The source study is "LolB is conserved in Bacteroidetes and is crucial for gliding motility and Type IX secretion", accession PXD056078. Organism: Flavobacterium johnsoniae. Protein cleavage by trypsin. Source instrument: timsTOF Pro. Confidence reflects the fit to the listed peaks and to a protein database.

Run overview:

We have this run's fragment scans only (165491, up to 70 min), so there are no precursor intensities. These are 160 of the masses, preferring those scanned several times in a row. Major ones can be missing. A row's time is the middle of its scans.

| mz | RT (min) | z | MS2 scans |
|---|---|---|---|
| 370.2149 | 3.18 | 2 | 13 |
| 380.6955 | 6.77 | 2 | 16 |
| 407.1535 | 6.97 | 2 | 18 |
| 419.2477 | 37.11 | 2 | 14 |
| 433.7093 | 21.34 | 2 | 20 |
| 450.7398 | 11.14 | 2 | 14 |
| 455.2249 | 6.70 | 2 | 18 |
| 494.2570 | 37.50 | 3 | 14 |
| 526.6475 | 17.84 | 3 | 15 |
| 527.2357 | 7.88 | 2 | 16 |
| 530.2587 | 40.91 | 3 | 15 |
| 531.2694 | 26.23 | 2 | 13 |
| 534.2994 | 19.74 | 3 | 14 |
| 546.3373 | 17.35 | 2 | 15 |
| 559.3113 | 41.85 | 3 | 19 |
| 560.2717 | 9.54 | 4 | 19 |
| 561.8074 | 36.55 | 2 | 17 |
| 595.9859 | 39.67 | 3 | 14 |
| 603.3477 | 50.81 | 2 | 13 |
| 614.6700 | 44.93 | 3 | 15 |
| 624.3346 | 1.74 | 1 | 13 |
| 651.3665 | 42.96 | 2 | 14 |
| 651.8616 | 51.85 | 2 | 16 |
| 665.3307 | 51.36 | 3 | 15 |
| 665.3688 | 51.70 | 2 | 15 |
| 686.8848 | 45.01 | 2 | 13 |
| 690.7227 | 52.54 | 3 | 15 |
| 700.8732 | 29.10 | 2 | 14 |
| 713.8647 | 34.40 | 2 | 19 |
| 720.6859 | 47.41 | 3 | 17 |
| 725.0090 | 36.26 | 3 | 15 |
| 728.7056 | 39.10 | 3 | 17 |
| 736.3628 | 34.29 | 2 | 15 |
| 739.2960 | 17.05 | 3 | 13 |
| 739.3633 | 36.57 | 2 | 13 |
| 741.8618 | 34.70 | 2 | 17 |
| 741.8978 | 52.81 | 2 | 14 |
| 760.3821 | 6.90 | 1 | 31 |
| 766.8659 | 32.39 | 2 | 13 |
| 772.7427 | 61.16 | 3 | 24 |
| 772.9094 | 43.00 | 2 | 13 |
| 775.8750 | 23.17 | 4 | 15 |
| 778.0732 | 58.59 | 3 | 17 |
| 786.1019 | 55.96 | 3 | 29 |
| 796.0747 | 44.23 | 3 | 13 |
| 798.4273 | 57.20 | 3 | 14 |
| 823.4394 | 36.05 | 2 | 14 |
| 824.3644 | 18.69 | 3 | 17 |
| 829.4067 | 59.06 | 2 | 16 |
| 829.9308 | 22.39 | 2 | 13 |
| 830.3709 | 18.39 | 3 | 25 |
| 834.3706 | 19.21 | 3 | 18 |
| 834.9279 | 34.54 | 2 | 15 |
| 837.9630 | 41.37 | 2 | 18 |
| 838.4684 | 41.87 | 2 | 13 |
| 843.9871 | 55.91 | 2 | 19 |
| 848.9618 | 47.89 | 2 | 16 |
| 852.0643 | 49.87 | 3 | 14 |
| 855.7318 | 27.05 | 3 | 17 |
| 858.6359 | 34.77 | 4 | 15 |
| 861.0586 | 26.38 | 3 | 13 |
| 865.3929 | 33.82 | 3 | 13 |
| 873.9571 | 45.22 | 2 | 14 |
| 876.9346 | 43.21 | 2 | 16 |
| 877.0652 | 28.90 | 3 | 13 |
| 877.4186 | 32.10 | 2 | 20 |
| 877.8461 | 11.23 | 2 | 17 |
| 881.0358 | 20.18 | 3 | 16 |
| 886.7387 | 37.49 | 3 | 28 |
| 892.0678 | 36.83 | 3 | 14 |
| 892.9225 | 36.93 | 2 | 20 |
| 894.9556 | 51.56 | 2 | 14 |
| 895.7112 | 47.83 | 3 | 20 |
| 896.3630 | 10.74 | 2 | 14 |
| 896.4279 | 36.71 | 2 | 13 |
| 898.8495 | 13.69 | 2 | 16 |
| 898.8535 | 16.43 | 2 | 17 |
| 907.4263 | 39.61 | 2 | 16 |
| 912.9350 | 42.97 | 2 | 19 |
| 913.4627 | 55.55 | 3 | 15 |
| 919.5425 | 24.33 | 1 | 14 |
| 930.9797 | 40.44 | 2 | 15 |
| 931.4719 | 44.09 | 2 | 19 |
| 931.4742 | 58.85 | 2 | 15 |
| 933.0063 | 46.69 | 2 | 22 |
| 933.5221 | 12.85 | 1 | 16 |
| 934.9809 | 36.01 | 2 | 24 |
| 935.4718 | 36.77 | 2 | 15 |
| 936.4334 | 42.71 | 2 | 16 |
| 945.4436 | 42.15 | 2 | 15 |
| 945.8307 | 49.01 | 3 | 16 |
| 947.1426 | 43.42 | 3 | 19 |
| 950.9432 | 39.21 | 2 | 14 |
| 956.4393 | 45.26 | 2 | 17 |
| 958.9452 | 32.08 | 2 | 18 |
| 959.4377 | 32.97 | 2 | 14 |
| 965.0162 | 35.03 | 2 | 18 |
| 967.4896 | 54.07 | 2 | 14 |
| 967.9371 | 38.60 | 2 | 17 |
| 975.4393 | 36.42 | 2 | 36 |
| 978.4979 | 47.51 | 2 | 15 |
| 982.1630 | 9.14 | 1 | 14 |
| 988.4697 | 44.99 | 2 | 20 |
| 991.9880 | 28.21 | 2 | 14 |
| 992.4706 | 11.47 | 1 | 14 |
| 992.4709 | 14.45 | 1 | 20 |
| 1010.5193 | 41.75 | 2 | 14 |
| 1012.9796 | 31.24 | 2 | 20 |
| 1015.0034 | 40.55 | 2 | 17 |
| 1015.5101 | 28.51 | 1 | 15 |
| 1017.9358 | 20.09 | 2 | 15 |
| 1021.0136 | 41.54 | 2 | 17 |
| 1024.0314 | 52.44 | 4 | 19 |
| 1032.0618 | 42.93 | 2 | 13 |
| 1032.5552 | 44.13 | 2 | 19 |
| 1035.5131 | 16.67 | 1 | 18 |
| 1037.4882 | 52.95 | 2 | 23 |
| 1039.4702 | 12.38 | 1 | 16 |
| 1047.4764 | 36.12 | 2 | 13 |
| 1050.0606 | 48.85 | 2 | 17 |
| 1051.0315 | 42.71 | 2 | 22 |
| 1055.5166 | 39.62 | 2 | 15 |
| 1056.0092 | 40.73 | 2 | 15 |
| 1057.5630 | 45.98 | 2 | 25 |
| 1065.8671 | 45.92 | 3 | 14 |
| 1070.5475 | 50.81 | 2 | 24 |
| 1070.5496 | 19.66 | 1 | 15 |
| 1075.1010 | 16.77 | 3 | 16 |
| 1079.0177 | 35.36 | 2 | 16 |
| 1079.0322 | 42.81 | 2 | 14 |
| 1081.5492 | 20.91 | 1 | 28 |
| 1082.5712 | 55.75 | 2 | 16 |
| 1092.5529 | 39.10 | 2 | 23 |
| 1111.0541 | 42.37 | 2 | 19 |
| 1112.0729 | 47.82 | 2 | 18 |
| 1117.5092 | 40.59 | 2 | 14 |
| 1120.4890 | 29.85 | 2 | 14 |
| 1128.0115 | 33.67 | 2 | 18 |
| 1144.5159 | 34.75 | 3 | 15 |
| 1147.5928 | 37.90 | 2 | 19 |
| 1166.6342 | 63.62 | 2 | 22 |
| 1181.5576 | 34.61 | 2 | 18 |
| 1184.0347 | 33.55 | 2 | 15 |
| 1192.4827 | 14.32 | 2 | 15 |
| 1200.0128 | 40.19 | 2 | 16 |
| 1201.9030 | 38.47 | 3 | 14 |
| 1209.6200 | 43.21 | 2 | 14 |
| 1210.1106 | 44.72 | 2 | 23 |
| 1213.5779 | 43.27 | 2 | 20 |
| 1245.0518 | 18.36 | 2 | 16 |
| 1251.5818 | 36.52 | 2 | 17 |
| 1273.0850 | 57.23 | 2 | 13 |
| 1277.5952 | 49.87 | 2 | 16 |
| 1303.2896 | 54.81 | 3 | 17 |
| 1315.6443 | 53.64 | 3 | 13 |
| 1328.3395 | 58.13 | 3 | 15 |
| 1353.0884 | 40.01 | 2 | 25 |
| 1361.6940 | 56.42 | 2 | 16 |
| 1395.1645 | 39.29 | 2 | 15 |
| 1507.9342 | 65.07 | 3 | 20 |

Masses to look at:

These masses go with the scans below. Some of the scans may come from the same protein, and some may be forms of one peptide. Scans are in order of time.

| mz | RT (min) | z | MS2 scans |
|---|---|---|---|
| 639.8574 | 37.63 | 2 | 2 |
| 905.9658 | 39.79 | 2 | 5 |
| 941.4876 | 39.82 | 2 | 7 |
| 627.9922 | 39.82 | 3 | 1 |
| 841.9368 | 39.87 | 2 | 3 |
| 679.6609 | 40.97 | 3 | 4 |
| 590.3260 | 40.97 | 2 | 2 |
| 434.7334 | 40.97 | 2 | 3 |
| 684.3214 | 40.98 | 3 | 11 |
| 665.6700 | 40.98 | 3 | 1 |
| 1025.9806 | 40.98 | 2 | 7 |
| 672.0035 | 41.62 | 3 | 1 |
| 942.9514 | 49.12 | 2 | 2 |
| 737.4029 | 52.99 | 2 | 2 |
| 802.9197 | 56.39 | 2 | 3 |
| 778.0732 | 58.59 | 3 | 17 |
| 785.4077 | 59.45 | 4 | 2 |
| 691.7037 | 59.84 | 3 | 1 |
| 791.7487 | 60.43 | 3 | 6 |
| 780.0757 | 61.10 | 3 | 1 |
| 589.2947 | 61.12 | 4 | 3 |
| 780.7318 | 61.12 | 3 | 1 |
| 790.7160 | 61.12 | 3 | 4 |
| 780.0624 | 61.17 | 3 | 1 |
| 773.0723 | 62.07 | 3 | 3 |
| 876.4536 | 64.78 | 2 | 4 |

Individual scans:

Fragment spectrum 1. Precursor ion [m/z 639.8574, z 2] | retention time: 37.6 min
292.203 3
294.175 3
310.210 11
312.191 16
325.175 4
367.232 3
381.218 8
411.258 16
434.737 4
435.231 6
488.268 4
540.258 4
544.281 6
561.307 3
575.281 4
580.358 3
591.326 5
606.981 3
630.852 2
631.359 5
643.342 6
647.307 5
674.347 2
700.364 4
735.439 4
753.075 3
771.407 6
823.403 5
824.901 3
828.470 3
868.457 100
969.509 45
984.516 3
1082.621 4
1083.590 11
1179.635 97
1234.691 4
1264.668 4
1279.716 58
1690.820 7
First choice: VPITPAGVYSFK
Confidence: confident
Ions assigned: b3-18 292.20, b3 310.21, int PIT 312.19, y3 381.22, b4 411.26, y8^2+ 434.74, y4 544.28, int PAGVYS 575.28, precursor-18^2+ 630.85, y5 643.34, y6 700.36, b8 735.44, y7 771.41, y8 868.46, y9 969.51, y11 1179.64

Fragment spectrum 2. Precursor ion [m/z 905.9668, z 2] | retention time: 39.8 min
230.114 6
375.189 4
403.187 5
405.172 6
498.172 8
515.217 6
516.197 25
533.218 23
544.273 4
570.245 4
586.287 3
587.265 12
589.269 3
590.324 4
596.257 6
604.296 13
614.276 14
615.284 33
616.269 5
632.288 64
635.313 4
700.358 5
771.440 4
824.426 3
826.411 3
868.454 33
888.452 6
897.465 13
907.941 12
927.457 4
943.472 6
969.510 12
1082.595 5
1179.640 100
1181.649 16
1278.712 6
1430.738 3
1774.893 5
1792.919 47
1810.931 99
Relative to scan 1, the neutral mass is about 532.22 Da heavier. Shared peaks include scan 1's y4, y6, y8, y9 and y11. Moved by the same mass: that scan's b4 to 943.47 (b9 here).
First choice: QTTSDVPITPAGVYSFK
Confidence: confident
Ions assigned: b2 230.11, b5-18 515.22, b5-17 516.20, b5 533.22, y4 544.27, y11^2+ 590.32, a6 604.30, b6-18 614.28, b6 632.29, y6 700.36, b8-18 824.43, y8 868.45, precursor-17^2+ 897.47, b9 943.47, y9 969.51, y10 1082.60, y11 1179.64, y12 1278.71, b14 1430.74, precursor 1810.93

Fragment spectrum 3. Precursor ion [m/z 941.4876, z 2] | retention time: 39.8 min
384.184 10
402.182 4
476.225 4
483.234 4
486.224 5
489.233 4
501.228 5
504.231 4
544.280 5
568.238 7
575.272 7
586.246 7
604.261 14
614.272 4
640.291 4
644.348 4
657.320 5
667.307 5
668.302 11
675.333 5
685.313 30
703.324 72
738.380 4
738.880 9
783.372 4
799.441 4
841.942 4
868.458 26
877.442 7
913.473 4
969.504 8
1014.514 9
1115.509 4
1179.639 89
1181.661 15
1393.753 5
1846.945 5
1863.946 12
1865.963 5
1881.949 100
Relative to scan 2, the neutral mass is about 71.04 Da heavier. Shared peaks include scan 2's y4, y8, y9 and y11. Shifted by that mass: scan 2's b5 to 604.26 (b6 here), b6 to 703.32 (b7 here), b9 to 1014.51 (b10 here).
First choice: AQTTSDVPITPAGVYSFK
Confidence: fairly confident
Ions assigned: b4-18 384.18, b5 489.23, y4 544.28, b6-18 586.25, b6 604.26, a7 675.33, b7-18 685.31, b7 703.32, y16^2+ 841.94, y8 868.46, b9 913.47, y9 969.50, b10 1014.51, y11 1179.64, y13 1393.75

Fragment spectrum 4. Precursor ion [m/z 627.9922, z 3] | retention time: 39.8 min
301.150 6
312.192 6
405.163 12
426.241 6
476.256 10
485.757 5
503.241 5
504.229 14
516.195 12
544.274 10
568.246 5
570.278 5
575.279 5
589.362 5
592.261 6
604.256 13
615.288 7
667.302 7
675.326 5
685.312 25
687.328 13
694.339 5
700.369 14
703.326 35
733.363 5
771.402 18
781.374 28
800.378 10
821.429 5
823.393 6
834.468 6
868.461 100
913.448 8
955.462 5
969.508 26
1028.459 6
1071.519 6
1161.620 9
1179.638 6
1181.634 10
The same neutral mass as scan 3, in a different charge state and at about the same time. Recurring here: scan 3's b6, b7, y4, y8, y9 and y11.
First choice: AQTTSDVPITPAGVYSFK
Confidence: confident
Ions assigned: b3 301.15, int PIT 312.19, int TTSD 405.16, y9-18^2+ 476.26, y4 544.27, int PAGVYS 575.28, b6 604.26, a7 675.33, b7-18 685.31, y6 700.37, b7 703.33, y7 771.40, b8 800.38, y8 868.46, b9 913.45, y9 969.51, y11-18 1161.62, y11 1179.64

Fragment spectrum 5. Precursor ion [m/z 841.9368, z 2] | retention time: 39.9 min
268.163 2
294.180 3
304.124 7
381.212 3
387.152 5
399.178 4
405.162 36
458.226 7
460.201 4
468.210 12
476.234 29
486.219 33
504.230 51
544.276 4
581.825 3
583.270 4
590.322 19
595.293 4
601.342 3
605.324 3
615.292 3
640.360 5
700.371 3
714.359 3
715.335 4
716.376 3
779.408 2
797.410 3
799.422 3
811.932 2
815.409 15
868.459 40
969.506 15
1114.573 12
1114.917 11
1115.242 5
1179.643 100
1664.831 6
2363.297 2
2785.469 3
Against scan 2, this peptide measures about 128.06 Da lighter. Shared peaks include scan 2's y4, y6, y8, y9, y11 and y11^2+. Moved by the same mass: scan 2's b5 to 405.16 (b4 here), b6 to 504.23 (b5 here), b9 to 815.41 (b8 here).
First choice: TTSDVPITPAGVYSFK
Confidence: confident
Ions assigned: y2 294.18, y3 381.21, b4-18 387.15, b4 405.16, a5 476.23, b5-18 486.22, b5 504.23, y4 544.28, b6-18 583.27, y11^2+ 590.32, y6 700.37, b7 714.36, b8-18 797.41, b8 815.41, y8 868.46, y9 969.51, y11 1179.64

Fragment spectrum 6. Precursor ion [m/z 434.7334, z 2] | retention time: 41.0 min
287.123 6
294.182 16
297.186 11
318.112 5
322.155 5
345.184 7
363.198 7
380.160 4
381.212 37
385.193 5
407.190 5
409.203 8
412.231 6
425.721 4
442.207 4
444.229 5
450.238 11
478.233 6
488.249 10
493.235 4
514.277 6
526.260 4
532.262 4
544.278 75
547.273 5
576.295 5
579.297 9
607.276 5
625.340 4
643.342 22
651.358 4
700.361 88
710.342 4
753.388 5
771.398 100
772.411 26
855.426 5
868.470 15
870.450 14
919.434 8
Relative to scan 1, this peptide measures about 410.25 Da lighter. Shared peaks include that scan's y3, y4, y5, y6 and y7.
First choice: PAGVYSFK
Confidence: confident
Ions assigned: y2 294.18, y3-18 363.20, y3 381.21, int GVYS 407.19, precursor-18^2+ 425.72, b5 488.25, y4-18 526.26, y4 544.28, y5-18 625.34, y5 643.34, y6 700.36, y7-18 753.39, y7 771.40

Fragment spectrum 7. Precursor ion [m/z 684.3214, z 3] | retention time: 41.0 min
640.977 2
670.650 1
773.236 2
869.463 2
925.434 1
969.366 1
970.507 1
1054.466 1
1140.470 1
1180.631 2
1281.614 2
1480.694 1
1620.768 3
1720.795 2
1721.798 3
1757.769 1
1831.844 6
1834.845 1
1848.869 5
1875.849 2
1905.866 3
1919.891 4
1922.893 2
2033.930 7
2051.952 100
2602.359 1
First choice: MAQTTSDVPITPAGVYSFK with a calcium ion in place of two protons (+37.947 Da) (unlocalised)
Confidence: tentative
Ions assigned: b7 773.24, b9 969.37, y16 1720.80, b17 1757.77, y17-17 1831.84, y17 1848.87, y18 1919.89

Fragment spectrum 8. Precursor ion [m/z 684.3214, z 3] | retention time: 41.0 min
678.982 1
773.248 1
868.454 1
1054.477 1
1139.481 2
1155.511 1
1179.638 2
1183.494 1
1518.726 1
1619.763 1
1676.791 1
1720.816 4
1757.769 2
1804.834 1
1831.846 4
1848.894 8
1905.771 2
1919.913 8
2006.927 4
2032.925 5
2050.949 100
Relative to scan 3, this peptide measures about 168.98 Da heavier. Shared peaks include scan 3's y8 and y11. Shifted by that mass: that scan's b6 to 773.25 (b7 here), b10 to 1183.49 (b11 here).
First choice: MAQTTSDVPITPAGVYSFK with a potassium ion in place of a proton (+37.956 Da); the site is not settled
Confidence: fairly confident
Ions assigned: b7 773.25, y8 868.45, a11 1155.51, y11 1179.64, b11 1183.49, y14 1518.73, y15 1619.76, y16 1720.82, b17 1757.77, y17-17 1831.85, y17 1848.89, y18 1919.91, precursor 2050.95

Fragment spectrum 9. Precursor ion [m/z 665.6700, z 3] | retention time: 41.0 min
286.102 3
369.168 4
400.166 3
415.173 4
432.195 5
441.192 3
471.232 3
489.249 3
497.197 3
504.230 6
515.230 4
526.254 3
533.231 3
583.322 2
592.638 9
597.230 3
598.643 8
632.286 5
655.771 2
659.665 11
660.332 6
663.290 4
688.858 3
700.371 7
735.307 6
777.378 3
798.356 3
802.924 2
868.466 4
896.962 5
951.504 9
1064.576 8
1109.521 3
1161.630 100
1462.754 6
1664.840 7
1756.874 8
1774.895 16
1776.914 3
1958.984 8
Relative to scan 8, the neutral mass is about 55.95 Da lighter. Recurring here: scan 8's y8. Shifted by that mass: that scan's y14 to 1462.75, y16 to 1664.84.
First choice: MAQTTSDVPIT(-18.01)PAGVYSFK
Confidence: fairly confident
Ions assigned: b4 432.20, b5-18 515.23, b5 533.23, precursor-18^3+ 659.67, y6 700.37, b7 735.31, y8 868.47, y17^2+ 896.96, y9 951.50, y10 1064.58, b11-18 1109.52, y11 1161.63, y14 1462.75, y16 1664.84, y17-18 1774.90

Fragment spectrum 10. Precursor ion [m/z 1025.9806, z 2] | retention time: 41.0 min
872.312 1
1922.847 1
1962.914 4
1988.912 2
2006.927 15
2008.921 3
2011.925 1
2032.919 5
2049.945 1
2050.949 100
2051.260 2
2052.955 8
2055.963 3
First choice: MAQTTSDVPITPAGVYSFK, carrying a calcium ion in place of two protons (+37.947 Da) at an undetermined site
Confidence: doubtful
Ions assigned: b8 872.31, precursor 2050.95

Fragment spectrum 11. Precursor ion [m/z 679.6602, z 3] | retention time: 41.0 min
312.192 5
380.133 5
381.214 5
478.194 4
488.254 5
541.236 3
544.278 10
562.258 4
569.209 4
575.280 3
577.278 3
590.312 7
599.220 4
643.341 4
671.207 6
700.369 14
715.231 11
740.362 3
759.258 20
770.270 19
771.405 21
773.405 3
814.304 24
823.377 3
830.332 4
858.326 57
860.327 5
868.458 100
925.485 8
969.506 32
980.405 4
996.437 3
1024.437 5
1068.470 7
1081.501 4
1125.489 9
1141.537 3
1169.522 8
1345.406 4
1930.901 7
Relative to scan 8, the neutral mass is about 13.98 Da lighter. Shared peaks include scan 8's y8. Moved by the same mass: scan 8's b7 to 759.26, b11 to 1169.52.
First choice: MAQTTSDVPITPAGVYSFK + an aluminium ion in place of three protons (+23.958 Da) (site open)
Confidence: fairly confident
Ions assigned: int PIT 312.19, y3 381.21, int PAGVY 488.25, y4 544.28, int PAGVYS 575.28, y5 643.34, y6 700.37, b7 759.26, y7 771.41, a8 830.33, b8 858.33, y8 868.46, y9 969.51, b10 1068.47, b11 1169.52

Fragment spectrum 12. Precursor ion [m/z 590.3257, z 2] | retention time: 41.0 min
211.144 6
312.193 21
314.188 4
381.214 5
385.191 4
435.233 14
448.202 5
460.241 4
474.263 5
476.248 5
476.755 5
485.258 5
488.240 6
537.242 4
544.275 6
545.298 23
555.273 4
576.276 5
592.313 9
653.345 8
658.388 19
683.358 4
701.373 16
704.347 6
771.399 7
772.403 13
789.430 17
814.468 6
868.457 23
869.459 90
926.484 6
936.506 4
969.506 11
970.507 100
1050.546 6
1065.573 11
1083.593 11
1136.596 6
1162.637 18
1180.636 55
Against scan 1, the neutral mass is about 99.06 Da lighter. Shared peaks include that scan's y3, y4, y7, y8 and y9. Moved by the same mass: scan 1's b3 to 211.14 (b2 here), b4 to 312.19 (b3 here).
First choice: PITPAGVYSFK
Confidence: confident
Ions assigned: b2 211.14, b3 312.19, y3 381.21, y9-18^2+ 476.25, y9^2+ 485.26, y4 544.28, y7 771.40, y8 868.46, y9 969.51, y10-17 1065.57

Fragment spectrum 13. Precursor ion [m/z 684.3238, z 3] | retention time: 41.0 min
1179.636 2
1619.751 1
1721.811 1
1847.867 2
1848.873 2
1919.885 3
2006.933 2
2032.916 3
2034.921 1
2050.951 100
First choice: MAQTTSDVPITPAGVYSFK + a potassium ion in place of a proton (+37.956 Da) (site open)
Confidence: tentative
Ions assigned: y11 1179.64, y15 1619.75, y17 1848.87, y18 1919.89, precursor 2050.95

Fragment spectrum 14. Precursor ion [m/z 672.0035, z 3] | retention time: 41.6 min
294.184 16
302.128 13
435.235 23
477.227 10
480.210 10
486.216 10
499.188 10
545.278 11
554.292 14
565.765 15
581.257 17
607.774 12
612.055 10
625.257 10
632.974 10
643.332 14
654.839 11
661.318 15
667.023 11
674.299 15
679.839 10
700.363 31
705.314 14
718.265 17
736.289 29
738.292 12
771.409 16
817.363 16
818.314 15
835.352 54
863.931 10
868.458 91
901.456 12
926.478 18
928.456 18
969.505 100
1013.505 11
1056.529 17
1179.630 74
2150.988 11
Against scan 11, this peptide measures about 22.97 Da lighter. The peaks in common include scan 11's y6, y7, y8 and y9. Moved by the same mass: scan 11's b7 to 736.29, b8 to 835.35.
First choice: MAQ(+0.98)TTSDVPITPAGVYSFK
Confidence: leaning
Ions assigned: y2 294.18, y6 700.36, b7-18 718.27, b7 736.29, y7 771.41, b8-17 818.31, b8 835.35, y8 868.46, y9 969.51, y11 1179.63

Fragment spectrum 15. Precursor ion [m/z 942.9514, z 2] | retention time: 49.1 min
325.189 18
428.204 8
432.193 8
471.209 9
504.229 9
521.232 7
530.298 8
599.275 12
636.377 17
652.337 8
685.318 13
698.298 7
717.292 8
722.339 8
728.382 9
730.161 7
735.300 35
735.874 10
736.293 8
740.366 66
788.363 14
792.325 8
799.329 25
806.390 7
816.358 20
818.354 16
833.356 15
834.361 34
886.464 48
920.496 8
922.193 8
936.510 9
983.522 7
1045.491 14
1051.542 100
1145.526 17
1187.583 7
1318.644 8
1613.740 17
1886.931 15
Relative to scan 9, this peptide measures about 110.10 Da lighter. Shared peaks include scan 9's b4 and b7. Shifted by that mass: scan 9's y11 to 1051.54 (y10 here).
First choice: MAQTTSDVPITPAGVYSF
Confidence: tentative
Ions assigned: int PAGV 325.19, b4 432.19, b7-18 717.29, y7-18 722.34, b7 735.30, y7 740.37, b8-18 816.36, b8 834.36, y10 1051.54

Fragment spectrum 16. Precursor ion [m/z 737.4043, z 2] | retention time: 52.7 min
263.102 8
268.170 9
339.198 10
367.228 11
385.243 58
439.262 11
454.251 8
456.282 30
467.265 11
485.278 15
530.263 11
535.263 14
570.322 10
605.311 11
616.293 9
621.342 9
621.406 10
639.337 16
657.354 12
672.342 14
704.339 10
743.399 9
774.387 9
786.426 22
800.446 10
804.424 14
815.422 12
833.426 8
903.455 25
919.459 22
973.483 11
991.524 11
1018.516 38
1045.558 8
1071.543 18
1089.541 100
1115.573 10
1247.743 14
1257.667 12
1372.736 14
First choice: SVGQITAFDVAPAVV
Confidence: confident
Ions assigned: int FD 263.10, y4 385.24, y5 456.28, b5-18 467.27, b5 485.28, b7-18 639.34, b7 657.35, b8-18 786.43, b8 804.42, b9 919.46, b10 1018.52, b11-18 1071.54, b11 1089.54, b13 1257.67

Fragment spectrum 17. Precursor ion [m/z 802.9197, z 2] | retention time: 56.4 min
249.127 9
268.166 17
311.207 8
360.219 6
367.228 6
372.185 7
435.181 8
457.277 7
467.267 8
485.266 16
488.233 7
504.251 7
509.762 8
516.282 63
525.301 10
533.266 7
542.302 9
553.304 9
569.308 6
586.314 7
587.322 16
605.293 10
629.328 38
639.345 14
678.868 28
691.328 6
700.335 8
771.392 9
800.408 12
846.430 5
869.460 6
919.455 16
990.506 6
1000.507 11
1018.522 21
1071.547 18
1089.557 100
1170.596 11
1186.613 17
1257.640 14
Against scan 16, the neutral mass is about 131.03 Da heavier. The peaks in common include that scan's b5, b9, b10, b11 and b13. Moved by the same mass: scan 16's y4 to 516.28 (y5 here), y5 to 587.32 (y6 here).
First choice: SVGQITAFDVAPAVVM
Confidence: confident
Ions assigned: y2 249.13, int VAP 268.17, b4 372.19, a5 457.28, b5-18 467.27, b5 485.27, y5 516.28, b6 586.31, y6 587.32, b7-18 639.35, b9 919.46, b10-18 1000.51, b10 1018.52, b11-18 1071.55, b11 1089.56, b12 1186.61, b13 1257.64

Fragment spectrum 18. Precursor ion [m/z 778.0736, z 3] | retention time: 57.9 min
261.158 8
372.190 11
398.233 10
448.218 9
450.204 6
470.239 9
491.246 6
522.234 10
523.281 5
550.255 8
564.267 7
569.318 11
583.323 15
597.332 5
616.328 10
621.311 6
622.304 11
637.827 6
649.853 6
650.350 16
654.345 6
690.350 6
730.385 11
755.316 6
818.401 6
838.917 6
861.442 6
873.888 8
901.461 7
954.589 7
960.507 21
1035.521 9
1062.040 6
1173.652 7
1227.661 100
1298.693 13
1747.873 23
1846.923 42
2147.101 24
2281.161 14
First choice: none found

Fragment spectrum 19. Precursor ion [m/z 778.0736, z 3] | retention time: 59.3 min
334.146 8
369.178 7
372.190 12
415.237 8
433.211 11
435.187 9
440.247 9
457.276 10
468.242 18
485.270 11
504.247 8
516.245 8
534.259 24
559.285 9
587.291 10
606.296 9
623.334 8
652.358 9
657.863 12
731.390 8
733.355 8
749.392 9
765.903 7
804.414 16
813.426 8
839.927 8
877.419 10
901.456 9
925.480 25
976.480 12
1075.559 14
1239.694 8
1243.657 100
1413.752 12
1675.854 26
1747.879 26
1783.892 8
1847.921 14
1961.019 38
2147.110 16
Compared with scan 17, this peptide measures about 727.37 Da heavier. Recurring here: that scan's b4 and b5. Shifted by that mass: that scan's y2 to 976.48 (y8 here), y5 to 1243.66 (y11 here).
First choice: SVGQITAFDVAPAVVM(+15.99)FLGEHK
Confidence: fairly confident
Ions assigned: b4 372.19, int TAFD 435.19, a5 457.28, b5-17 468.24, b5 485.27, b8 804.41, y7-64 813.43, y7 877.42, b9-18 901.46, y8 976.48, y9 1075.56, y11 1243.66, y13 1413.75, y15 1675.85, y17 1847.92, y18 1961.02

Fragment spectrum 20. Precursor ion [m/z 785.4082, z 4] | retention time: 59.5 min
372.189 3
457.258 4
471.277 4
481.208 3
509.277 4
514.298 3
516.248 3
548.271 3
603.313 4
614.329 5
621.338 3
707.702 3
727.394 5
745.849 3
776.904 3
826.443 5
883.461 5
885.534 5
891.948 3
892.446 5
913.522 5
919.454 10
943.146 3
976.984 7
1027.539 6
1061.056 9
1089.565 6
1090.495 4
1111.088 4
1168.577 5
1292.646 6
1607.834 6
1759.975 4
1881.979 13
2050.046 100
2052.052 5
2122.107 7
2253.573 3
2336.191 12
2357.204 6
Against scan 17, this peptide measures about 1533.78 Da heavier. The peaks in common include scan 17's b4, b9 and b11. Moved by the same mass: that scan's y5 to 2050.05 (y18 here).
First choice: SVGQITAFDVAPAVVMFLGEHKGFEPYTK
Confidence: fairly confident
Ions assigned: b4 372.19, y19^3+ 707.70, y13^2+ 776.90, y15^2+ 891.95, y15^2+ isotope 892.45, b9 919.45, y17^2+ 976.98, y19^2+ 1061.06, b11 1089.57, b12-18 1168.58, y11 1292.65, y16 1881.98, y18 2050.05

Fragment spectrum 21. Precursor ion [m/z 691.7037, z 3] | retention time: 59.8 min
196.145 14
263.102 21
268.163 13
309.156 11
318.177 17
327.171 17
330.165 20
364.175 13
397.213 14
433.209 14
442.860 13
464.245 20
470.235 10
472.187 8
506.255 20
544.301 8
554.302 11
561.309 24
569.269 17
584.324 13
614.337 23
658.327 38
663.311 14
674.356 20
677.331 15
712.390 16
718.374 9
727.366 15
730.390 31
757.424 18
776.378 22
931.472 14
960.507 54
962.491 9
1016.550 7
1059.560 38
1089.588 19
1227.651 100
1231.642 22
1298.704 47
First choice: QITAFDVAPAVVMFLGEHK
Confidence: fairly confident
Ions assigned: int FD 263.10, b4-17 397.21, int AFDV 433.21, y4 470.24, b5 561.31, y11^2+ 614.34, b6-18 658.33, y6-18 712.39, y6 730.39, y8 960.51, y9 1059.56, y11 1227.65, y12 1298.70

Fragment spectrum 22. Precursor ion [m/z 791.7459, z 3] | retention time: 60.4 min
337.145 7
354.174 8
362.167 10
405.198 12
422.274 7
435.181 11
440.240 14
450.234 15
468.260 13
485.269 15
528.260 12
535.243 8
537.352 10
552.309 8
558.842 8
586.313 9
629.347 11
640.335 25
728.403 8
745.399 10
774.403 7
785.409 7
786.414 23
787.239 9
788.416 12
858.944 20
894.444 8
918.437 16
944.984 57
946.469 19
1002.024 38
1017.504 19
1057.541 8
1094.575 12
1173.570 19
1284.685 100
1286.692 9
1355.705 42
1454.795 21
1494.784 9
First choice: SVGQITAFDVAPAVVMFLGEH(+57.02)K
Confidence: doubtful
Ions assigned: b4-18 354.17, int FDV 362.17, b5 485.27, b6 586.31, y5 640.34, y14^2+ 785.41, b8-18 786.41, y15^2+ 858.94, y16^2+ 894.44, y7 918.44, y17^2+ 944.98, y8 1017.50, y11 1284.69, y12 1355.71, y13 1454.80

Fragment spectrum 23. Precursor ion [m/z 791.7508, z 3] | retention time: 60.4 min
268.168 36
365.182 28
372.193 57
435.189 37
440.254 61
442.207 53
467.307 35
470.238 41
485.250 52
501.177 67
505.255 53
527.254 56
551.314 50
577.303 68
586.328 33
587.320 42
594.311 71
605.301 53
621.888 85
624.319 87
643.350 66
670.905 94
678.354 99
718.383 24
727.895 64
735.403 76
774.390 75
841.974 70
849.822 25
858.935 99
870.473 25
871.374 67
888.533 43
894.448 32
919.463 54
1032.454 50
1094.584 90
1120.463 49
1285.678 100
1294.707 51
First choice: SVGQITAFDVAPAVVMFLGEH(+57.02)K
Confidence: doubtful
Competing matches: SVGQITAFDVAPAVVM(+57.02)FLGEHK [doubtful]
Ions assigned, assuming the first: b4 372.19, int TAFD 435.19, y3 470.24, y4 527.25, b6 586.33, y10^2+ 594.31, y12^2+ 678.35, y13^2+ 727.90, y15^2+ 858.94, y16^2+ 894.45, b9 919.46

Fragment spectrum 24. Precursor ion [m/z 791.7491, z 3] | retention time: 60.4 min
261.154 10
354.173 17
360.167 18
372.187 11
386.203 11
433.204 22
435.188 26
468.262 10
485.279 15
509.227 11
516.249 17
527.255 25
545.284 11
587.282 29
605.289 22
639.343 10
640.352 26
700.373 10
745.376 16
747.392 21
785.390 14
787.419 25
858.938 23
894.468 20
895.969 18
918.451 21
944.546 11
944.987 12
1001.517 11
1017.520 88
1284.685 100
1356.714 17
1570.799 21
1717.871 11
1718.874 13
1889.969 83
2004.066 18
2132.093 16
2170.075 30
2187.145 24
Relative to scan 19, the neutral mass is about 41.03 Da heavier. The peaks in common include that scan's b4 and b5. Moved by the same mass: scan 19's y7 to 918.45, y8 to 1017.52, y11 to 1284.69.
First choice: SVGQITAFDVAPAVVMFLGEH(+57.02)K
Confidence: tentative
Competing matches: SVGQITAFDVAPAVVMFLGE(+57.02)HK [doubtful]; SVGQITAFDVAPAVVMFLGEHK(+57.02) [doubtful]
Ions assigned, assuming the first: b4-18 354.17, b4 372.19, int TAFD 435.19, b5 485.28, y4 527.26, b7-18 639.34, y5 640.35, y6 787.42, y15^2+ 858.94, y16^2+ 894.47, y7 918.45, y17^2+ 944.99, y18^2+ 1001.52, y8 1017.52, y11 1284.69, b14 1356.71, y20-17 2170.08, y20 2187.15

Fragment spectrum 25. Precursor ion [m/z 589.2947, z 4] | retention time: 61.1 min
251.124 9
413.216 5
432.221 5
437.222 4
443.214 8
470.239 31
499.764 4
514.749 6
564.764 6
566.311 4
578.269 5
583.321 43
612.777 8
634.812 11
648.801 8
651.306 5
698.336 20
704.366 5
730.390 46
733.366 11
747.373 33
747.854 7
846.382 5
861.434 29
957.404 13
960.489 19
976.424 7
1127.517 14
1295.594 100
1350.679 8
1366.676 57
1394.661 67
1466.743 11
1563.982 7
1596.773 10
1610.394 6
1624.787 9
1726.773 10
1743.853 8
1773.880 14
First choice: SVGQITAFDVAPAVVMFLGEHK + a calcium ion in place of two protons (+37.947 Da) (site open)
Confidence: tentative
Ions assigned: y3 413.22, y4 470.24, y5 583.32, y6 730.39, y7 861.43, b9 957.40, y8 960.49, b11 1127.52, b13 1295.59, a14 1366.68, b14 1394.66, a16 1596.77, b16 1624.79

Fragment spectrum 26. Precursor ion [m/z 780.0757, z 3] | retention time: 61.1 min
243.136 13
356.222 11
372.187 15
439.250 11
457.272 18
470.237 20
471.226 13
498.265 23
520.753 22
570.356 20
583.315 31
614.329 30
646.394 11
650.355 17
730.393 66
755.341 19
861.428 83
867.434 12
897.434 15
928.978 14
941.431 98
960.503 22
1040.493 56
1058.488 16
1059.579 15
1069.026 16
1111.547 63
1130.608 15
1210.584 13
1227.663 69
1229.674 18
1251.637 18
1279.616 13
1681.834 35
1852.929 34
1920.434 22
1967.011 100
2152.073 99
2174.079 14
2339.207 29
Relative to scan 19, this peptide measures about 6.01 Da heavier. The peaks in common include that scan's b4. Moved by the same mass: scan 19's y15 to 1681.83, y18 to 1967.01.
First choice: SVGQITAFDVAPAVVMFLGEHK with a sodium ion in place of a proton (+21.982 Da); the site is not settled
Confidence: fairly confident
Ions assigned: b4 372.19, y4 470.24, y5 583.32, y11^2+ 614.33, y6 730.39, y7 861.43, b9 941.43, y8 960.50, b10 1040.49, y9 1059.58, b11 1111.55, y10 1130.61, y11 1227.66, a13 1251.64, b13 1279.62, y15 1681.83, y18 1967.01, y20 2152.07, b21-18 2174.08

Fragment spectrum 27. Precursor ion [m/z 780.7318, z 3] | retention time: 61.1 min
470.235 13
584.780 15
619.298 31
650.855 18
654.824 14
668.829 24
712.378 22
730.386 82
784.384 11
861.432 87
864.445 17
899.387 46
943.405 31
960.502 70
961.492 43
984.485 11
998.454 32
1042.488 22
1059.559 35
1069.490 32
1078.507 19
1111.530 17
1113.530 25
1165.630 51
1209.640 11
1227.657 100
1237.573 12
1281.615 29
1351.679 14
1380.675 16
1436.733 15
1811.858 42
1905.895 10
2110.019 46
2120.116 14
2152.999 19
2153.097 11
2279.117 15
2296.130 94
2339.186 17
First choice: SVGQITAFDVAPAVVMFLGEHK with an aluminium ion in place of three protons (+23.958 Da) (unlocalised)
Confidence: tentative
Ions assigned: y4 470.24, y6-18 712.38, y6 730.39, y7 861.43, b9 943.41, y8 960.50, b10 1042.49, y9 1059.56, b11 1113.53, y11-18 1209.64, y11 1227.66, b13 1281.62, b14 1380.68

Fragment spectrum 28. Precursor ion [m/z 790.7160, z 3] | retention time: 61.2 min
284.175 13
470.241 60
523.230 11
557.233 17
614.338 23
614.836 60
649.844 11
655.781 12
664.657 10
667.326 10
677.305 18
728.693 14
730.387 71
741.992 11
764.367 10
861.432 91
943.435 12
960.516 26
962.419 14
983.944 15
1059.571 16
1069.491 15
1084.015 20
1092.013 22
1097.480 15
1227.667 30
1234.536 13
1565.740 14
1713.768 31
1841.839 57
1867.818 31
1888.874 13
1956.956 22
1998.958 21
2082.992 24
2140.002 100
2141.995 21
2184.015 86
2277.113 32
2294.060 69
First choice: SVGQITAFDVAP(+15.99)AVVMFLGEHK + a calcium ion in place of two protons (+37.947 Da) (site open)
Confidence: doubtful
Ions assigned: y2 284.18, y4 470.24, y20^3+ 728.69, y6 730.39, y7 861.43, y17^2+ 943.44, y8 960.52, y9 1059.57, y20-17^2+ 1084.02, y15 1713.77, y18 1998.96, y20 2184.02

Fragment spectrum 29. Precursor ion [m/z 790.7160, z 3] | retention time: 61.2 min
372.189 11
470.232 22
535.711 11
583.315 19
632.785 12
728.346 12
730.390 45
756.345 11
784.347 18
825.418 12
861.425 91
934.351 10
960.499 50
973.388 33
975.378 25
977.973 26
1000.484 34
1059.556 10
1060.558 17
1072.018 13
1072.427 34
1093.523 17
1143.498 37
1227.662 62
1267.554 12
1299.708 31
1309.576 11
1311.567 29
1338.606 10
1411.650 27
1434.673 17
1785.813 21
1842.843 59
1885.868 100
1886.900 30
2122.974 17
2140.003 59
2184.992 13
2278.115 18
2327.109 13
First choice: SVGQITAFDVAP(+15.99)AVVMFLGEHK plus a calcium ion in place of two protons (+37.947 Da), site not determined
Confidence: tentative
Ions assigned: b4 372.19, y4 470.23, y5 583.32, y6 730.39, y7 861.43, y8 960.50, y9 1059.56, b13 1311.57, y17 1885.87

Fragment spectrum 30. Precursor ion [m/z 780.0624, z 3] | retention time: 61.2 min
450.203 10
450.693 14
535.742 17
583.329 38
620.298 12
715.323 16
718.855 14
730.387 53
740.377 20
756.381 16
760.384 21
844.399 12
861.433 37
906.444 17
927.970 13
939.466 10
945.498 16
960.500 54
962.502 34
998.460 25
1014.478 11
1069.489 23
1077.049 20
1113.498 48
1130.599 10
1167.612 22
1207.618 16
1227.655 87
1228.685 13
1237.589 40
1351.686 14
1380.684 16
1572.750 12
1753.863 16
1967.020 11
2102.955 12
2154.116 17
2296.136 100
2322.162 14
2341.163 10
First choice: SVGQITAFDVAPAVVMFLGEHK with a sodium ion in place of a proton (+21.982 Da); the site is not settled
Confidence: tentative
Ions assigned: y5 583.33, y6 730.39, y7-17 844.40, y7 861.43, y8 960.50, y10 1130.60, y11 1227.66, y18 1967.02

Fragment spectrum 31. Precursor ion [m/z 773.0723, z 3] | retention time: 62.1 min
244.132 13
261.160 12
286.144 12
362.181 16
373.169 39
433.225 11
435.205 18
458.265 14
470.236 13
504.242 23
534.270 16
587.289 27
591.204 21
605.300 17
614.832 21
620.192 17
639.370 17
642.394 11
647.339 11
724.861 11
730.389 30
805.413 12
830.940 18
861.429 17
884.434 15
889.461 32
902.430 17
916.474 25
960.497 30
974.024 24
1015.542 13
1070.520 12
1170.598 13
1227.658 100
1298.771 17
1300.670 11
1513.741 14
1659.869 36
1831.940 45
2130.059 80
Against scan 26, the neutral mass is about 21.01 Da lighter. The peaks in common include that scan's y4, y6, y7, y8 and y11.
First choice: SVGQ(+0.98)ITAFDVAPAVVMFLGEHK
Confidence: fairly confident
Ions assigned: b3 244.13, int FL 261.16, b4 373.17, y4 470.24, y6 730.39, b8 805.41, y7 861.43, b9-18 902.43, y17^2+ 916.47, y8 960.50, y11 1227.66, y15 1659.87, y17 1831.94

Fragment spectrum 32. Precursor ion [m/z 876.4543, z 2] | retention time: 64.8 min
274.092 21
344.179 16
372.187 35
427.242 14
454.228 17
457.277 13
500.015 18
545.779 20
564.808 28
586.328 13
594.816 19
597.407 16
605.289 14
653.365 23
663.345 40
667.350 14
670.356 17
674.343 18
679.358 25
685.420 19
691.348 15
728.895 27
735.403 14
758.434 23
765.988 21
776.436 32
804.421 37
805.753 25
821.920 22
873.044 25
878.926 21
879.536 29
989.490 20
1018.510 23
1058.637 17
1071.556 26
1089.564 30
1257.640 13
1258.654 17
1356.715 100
Compared with scan 17, the neutral mass is about 147.07 Da heavier. Recurring here: scan 17's b4, b6, b10, b11 and b13. Moved by the same mass: that scan's y5 to 663.35 (y6 here).
First choice: SVGQITAFDVAPAVVMF
Confidence: fairly confident
Ions assigned: b4 372.19, b6 586.33, y6 663.35, b8 804.42, b10 1018.51, b11-18 1071.56, b11 1089.56, b13 1257.64, b13 isotope 1258.65, b14 1356.72

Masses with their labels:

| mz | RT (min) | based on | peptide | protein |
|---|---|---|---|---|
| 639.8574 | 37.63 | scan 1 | VPITPAGVYSFK | Outer membrane protein beta-barrel domain-containing protein (A5FKD0) |
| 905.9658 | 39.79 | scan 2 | QTTSDVPITPAGVYSFK | Outer membrane protein beta-barrel domain-containing protein (A5FKD0) |
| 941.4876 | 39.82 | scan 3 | AQTTSDVPITPAGVYSFK | Outer membrane protein beta-barrel domain-containing protein (A5FKD0) |
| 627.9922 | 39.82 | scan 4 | AQTTSDVPITPAGVYSFK | Outer membrane protein beta-barrel domain-containing protein (A5FKD0) |
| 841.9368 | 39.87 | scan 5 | TTSDVPITPAGVYSFK | Outer membrane protein beta-barrel domain-containing protein (A5FKD0) |
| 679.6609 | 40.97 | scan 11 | MAQTTSDVPITPAGVYSFK with an aluminium ion in place of three protons (+23.958 Da) (unlocalised) | Outer membrane protein beta-barrel domain-containing protein (A5FKD0) |
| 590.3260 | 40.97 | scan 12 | PITPAGVYSFK | Outer membrane protein beta-barrel domain-containing protein (A5FKD0) |
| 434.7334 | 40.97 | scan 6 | PAGVYSFK | Outer membrane protein beta-barrel domain-containing protein (A5FKD0) |
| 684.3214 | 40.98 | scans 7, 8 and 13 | MAQTTSDVPITPAGVYSFK and a potassium ion in place of a proton (+37.956 Da), position not fixed by the fragments | Outer membrane protein beta-barrel domain-containing protein (A5FKD0) |
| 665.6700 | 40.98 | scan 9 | MAQTTSDVPIT(-18.01)PAGVYSFK | Outer membrane protein beta-barrel domain-containing protein (A5FKD0) |
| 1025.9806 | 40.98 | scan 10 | MAQTTSDVPITPAGVYSFK, carrying a calcium ion in place of two protons (+37.947 Da) at an undetermined site (only a guess) | Outer membrane protein beta-barrel domain-containing protein (A5FKD0), if the peptide is right |
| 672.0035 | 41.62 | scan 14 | MAQ(+0.98)TTSDVPITPAGVYSFK (uncertain) | Outer membrane protein beta-barrel domain-containing protein (A5FKD0), if the peptide is right |
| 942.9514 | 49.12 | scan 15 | MAQTTSDVPITPAGVYSF (uncertain) | Outer membrane protein beta-barrel domain-containing protein (A5FKD0), if the peptide is right |
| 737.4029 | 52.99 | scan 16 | SVGQITAFDVAPAVV | Outer membrane protein beta-barrel domain-containing protein (A5FKD0) |
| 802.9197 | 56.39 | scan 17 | SVGQITAFDVAPAVVM | Outer membrane protein beta-barrel domain-containing protein (A5FKD0) |
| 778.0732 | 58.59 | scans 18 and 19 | SVGQITAFDVAPAVVM(+15.99)FLGEHK | Outer membrane protein beta-barrel domain-containing protein (A5FKD0) |
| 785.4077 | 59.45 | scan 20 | SVGQITAFDVAPAVVMFLGEHKGFEPYTK | Outer membrane protein beta-barrel domain-containing protein (A5FKD0) |
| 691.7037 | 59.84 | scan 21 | QITAFDVAPAVVMFLGEHK | Outer membrane protein beta-barrel domain-containing protein (A5FKD0) |
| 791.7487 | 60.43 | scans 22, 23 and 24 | SVGQITAFDVAPAVVMFLGEH(+57.02)K (uncertain) | Outer membrane protein beta-barrel domain-containing protein (A5FKD0), if the peptide is right |
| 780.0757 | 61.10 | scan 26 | SVGQITAFDVAPAVVMFLGEHK with a sodium ion in place of a proton (+21.982 Da) (unlocalised) | Outer membrane protein beta-barrel domain-containing protein (A5FKD0) |
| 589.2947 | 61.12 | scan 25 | SVGQITAFDVAPAVVMFLGEHK, carrying a calcium ion in place of two protons (+37.947 Da) at an undetermined site (only a guess) | Outer membrane protein beta-barrel domain-containing protein (A5FKD0), if the peptide is right |
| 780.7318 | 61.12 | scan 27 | SVGQITAFDVAPAVVMFLGEHK plus an aluminium ion in place of three protons (+23.958 Da), site not determined (only a guess) | Outer membrane protein beta-barrel domain-containing protein (A5FKD0), if the peptide is right |
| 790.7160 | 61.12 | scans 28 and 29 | SVGQITAFDVAP(+15.99)AVVMFLGEHK with a calcium ion in place of two protons (+37.947 Da); the site is not settled (only a guess) | Outer membrane protein beta-barrel domain-containing protein (A5FKD0), if the peptide is right |
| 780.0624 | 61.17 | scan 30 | SVGQITAFDVAPAVVMFLGEHK with a sodium ion in place of a proton (+21.982 Da); the site is not settled (only a guess) | Outer membrane protein beta-barrel domain-containing protein (A5FKD0), if the peptide is right |
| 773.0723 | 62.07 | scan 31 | SVGQ(+0.98)ITAFDVAPAVVMFLGEHK | Outer membrane protein beta-barrel domain-containing protein (A5FKD0) |
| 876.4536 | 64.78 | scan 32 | SVGQITAFDVAPAVVMF | Outer membrane protein beta-barrel domain-containing protein (A5FKD0) |

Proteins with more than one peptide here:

- Scans 1, 2, 3, 4, 5, 6, 8, 9, 11, 12, 16, 17, 19, 20, 21, 26, 31 and 32: 13 peptides of Outer membrane protein beta-barrel domain-containing protein (Fjoh_1311, A5FKD0). These scans cover residues 109-156 of its 308 residues. Scans 7, 10, 13, 14, 15, 22, 23, 24, 25, 27, 28, 29 and 30 may belong here too.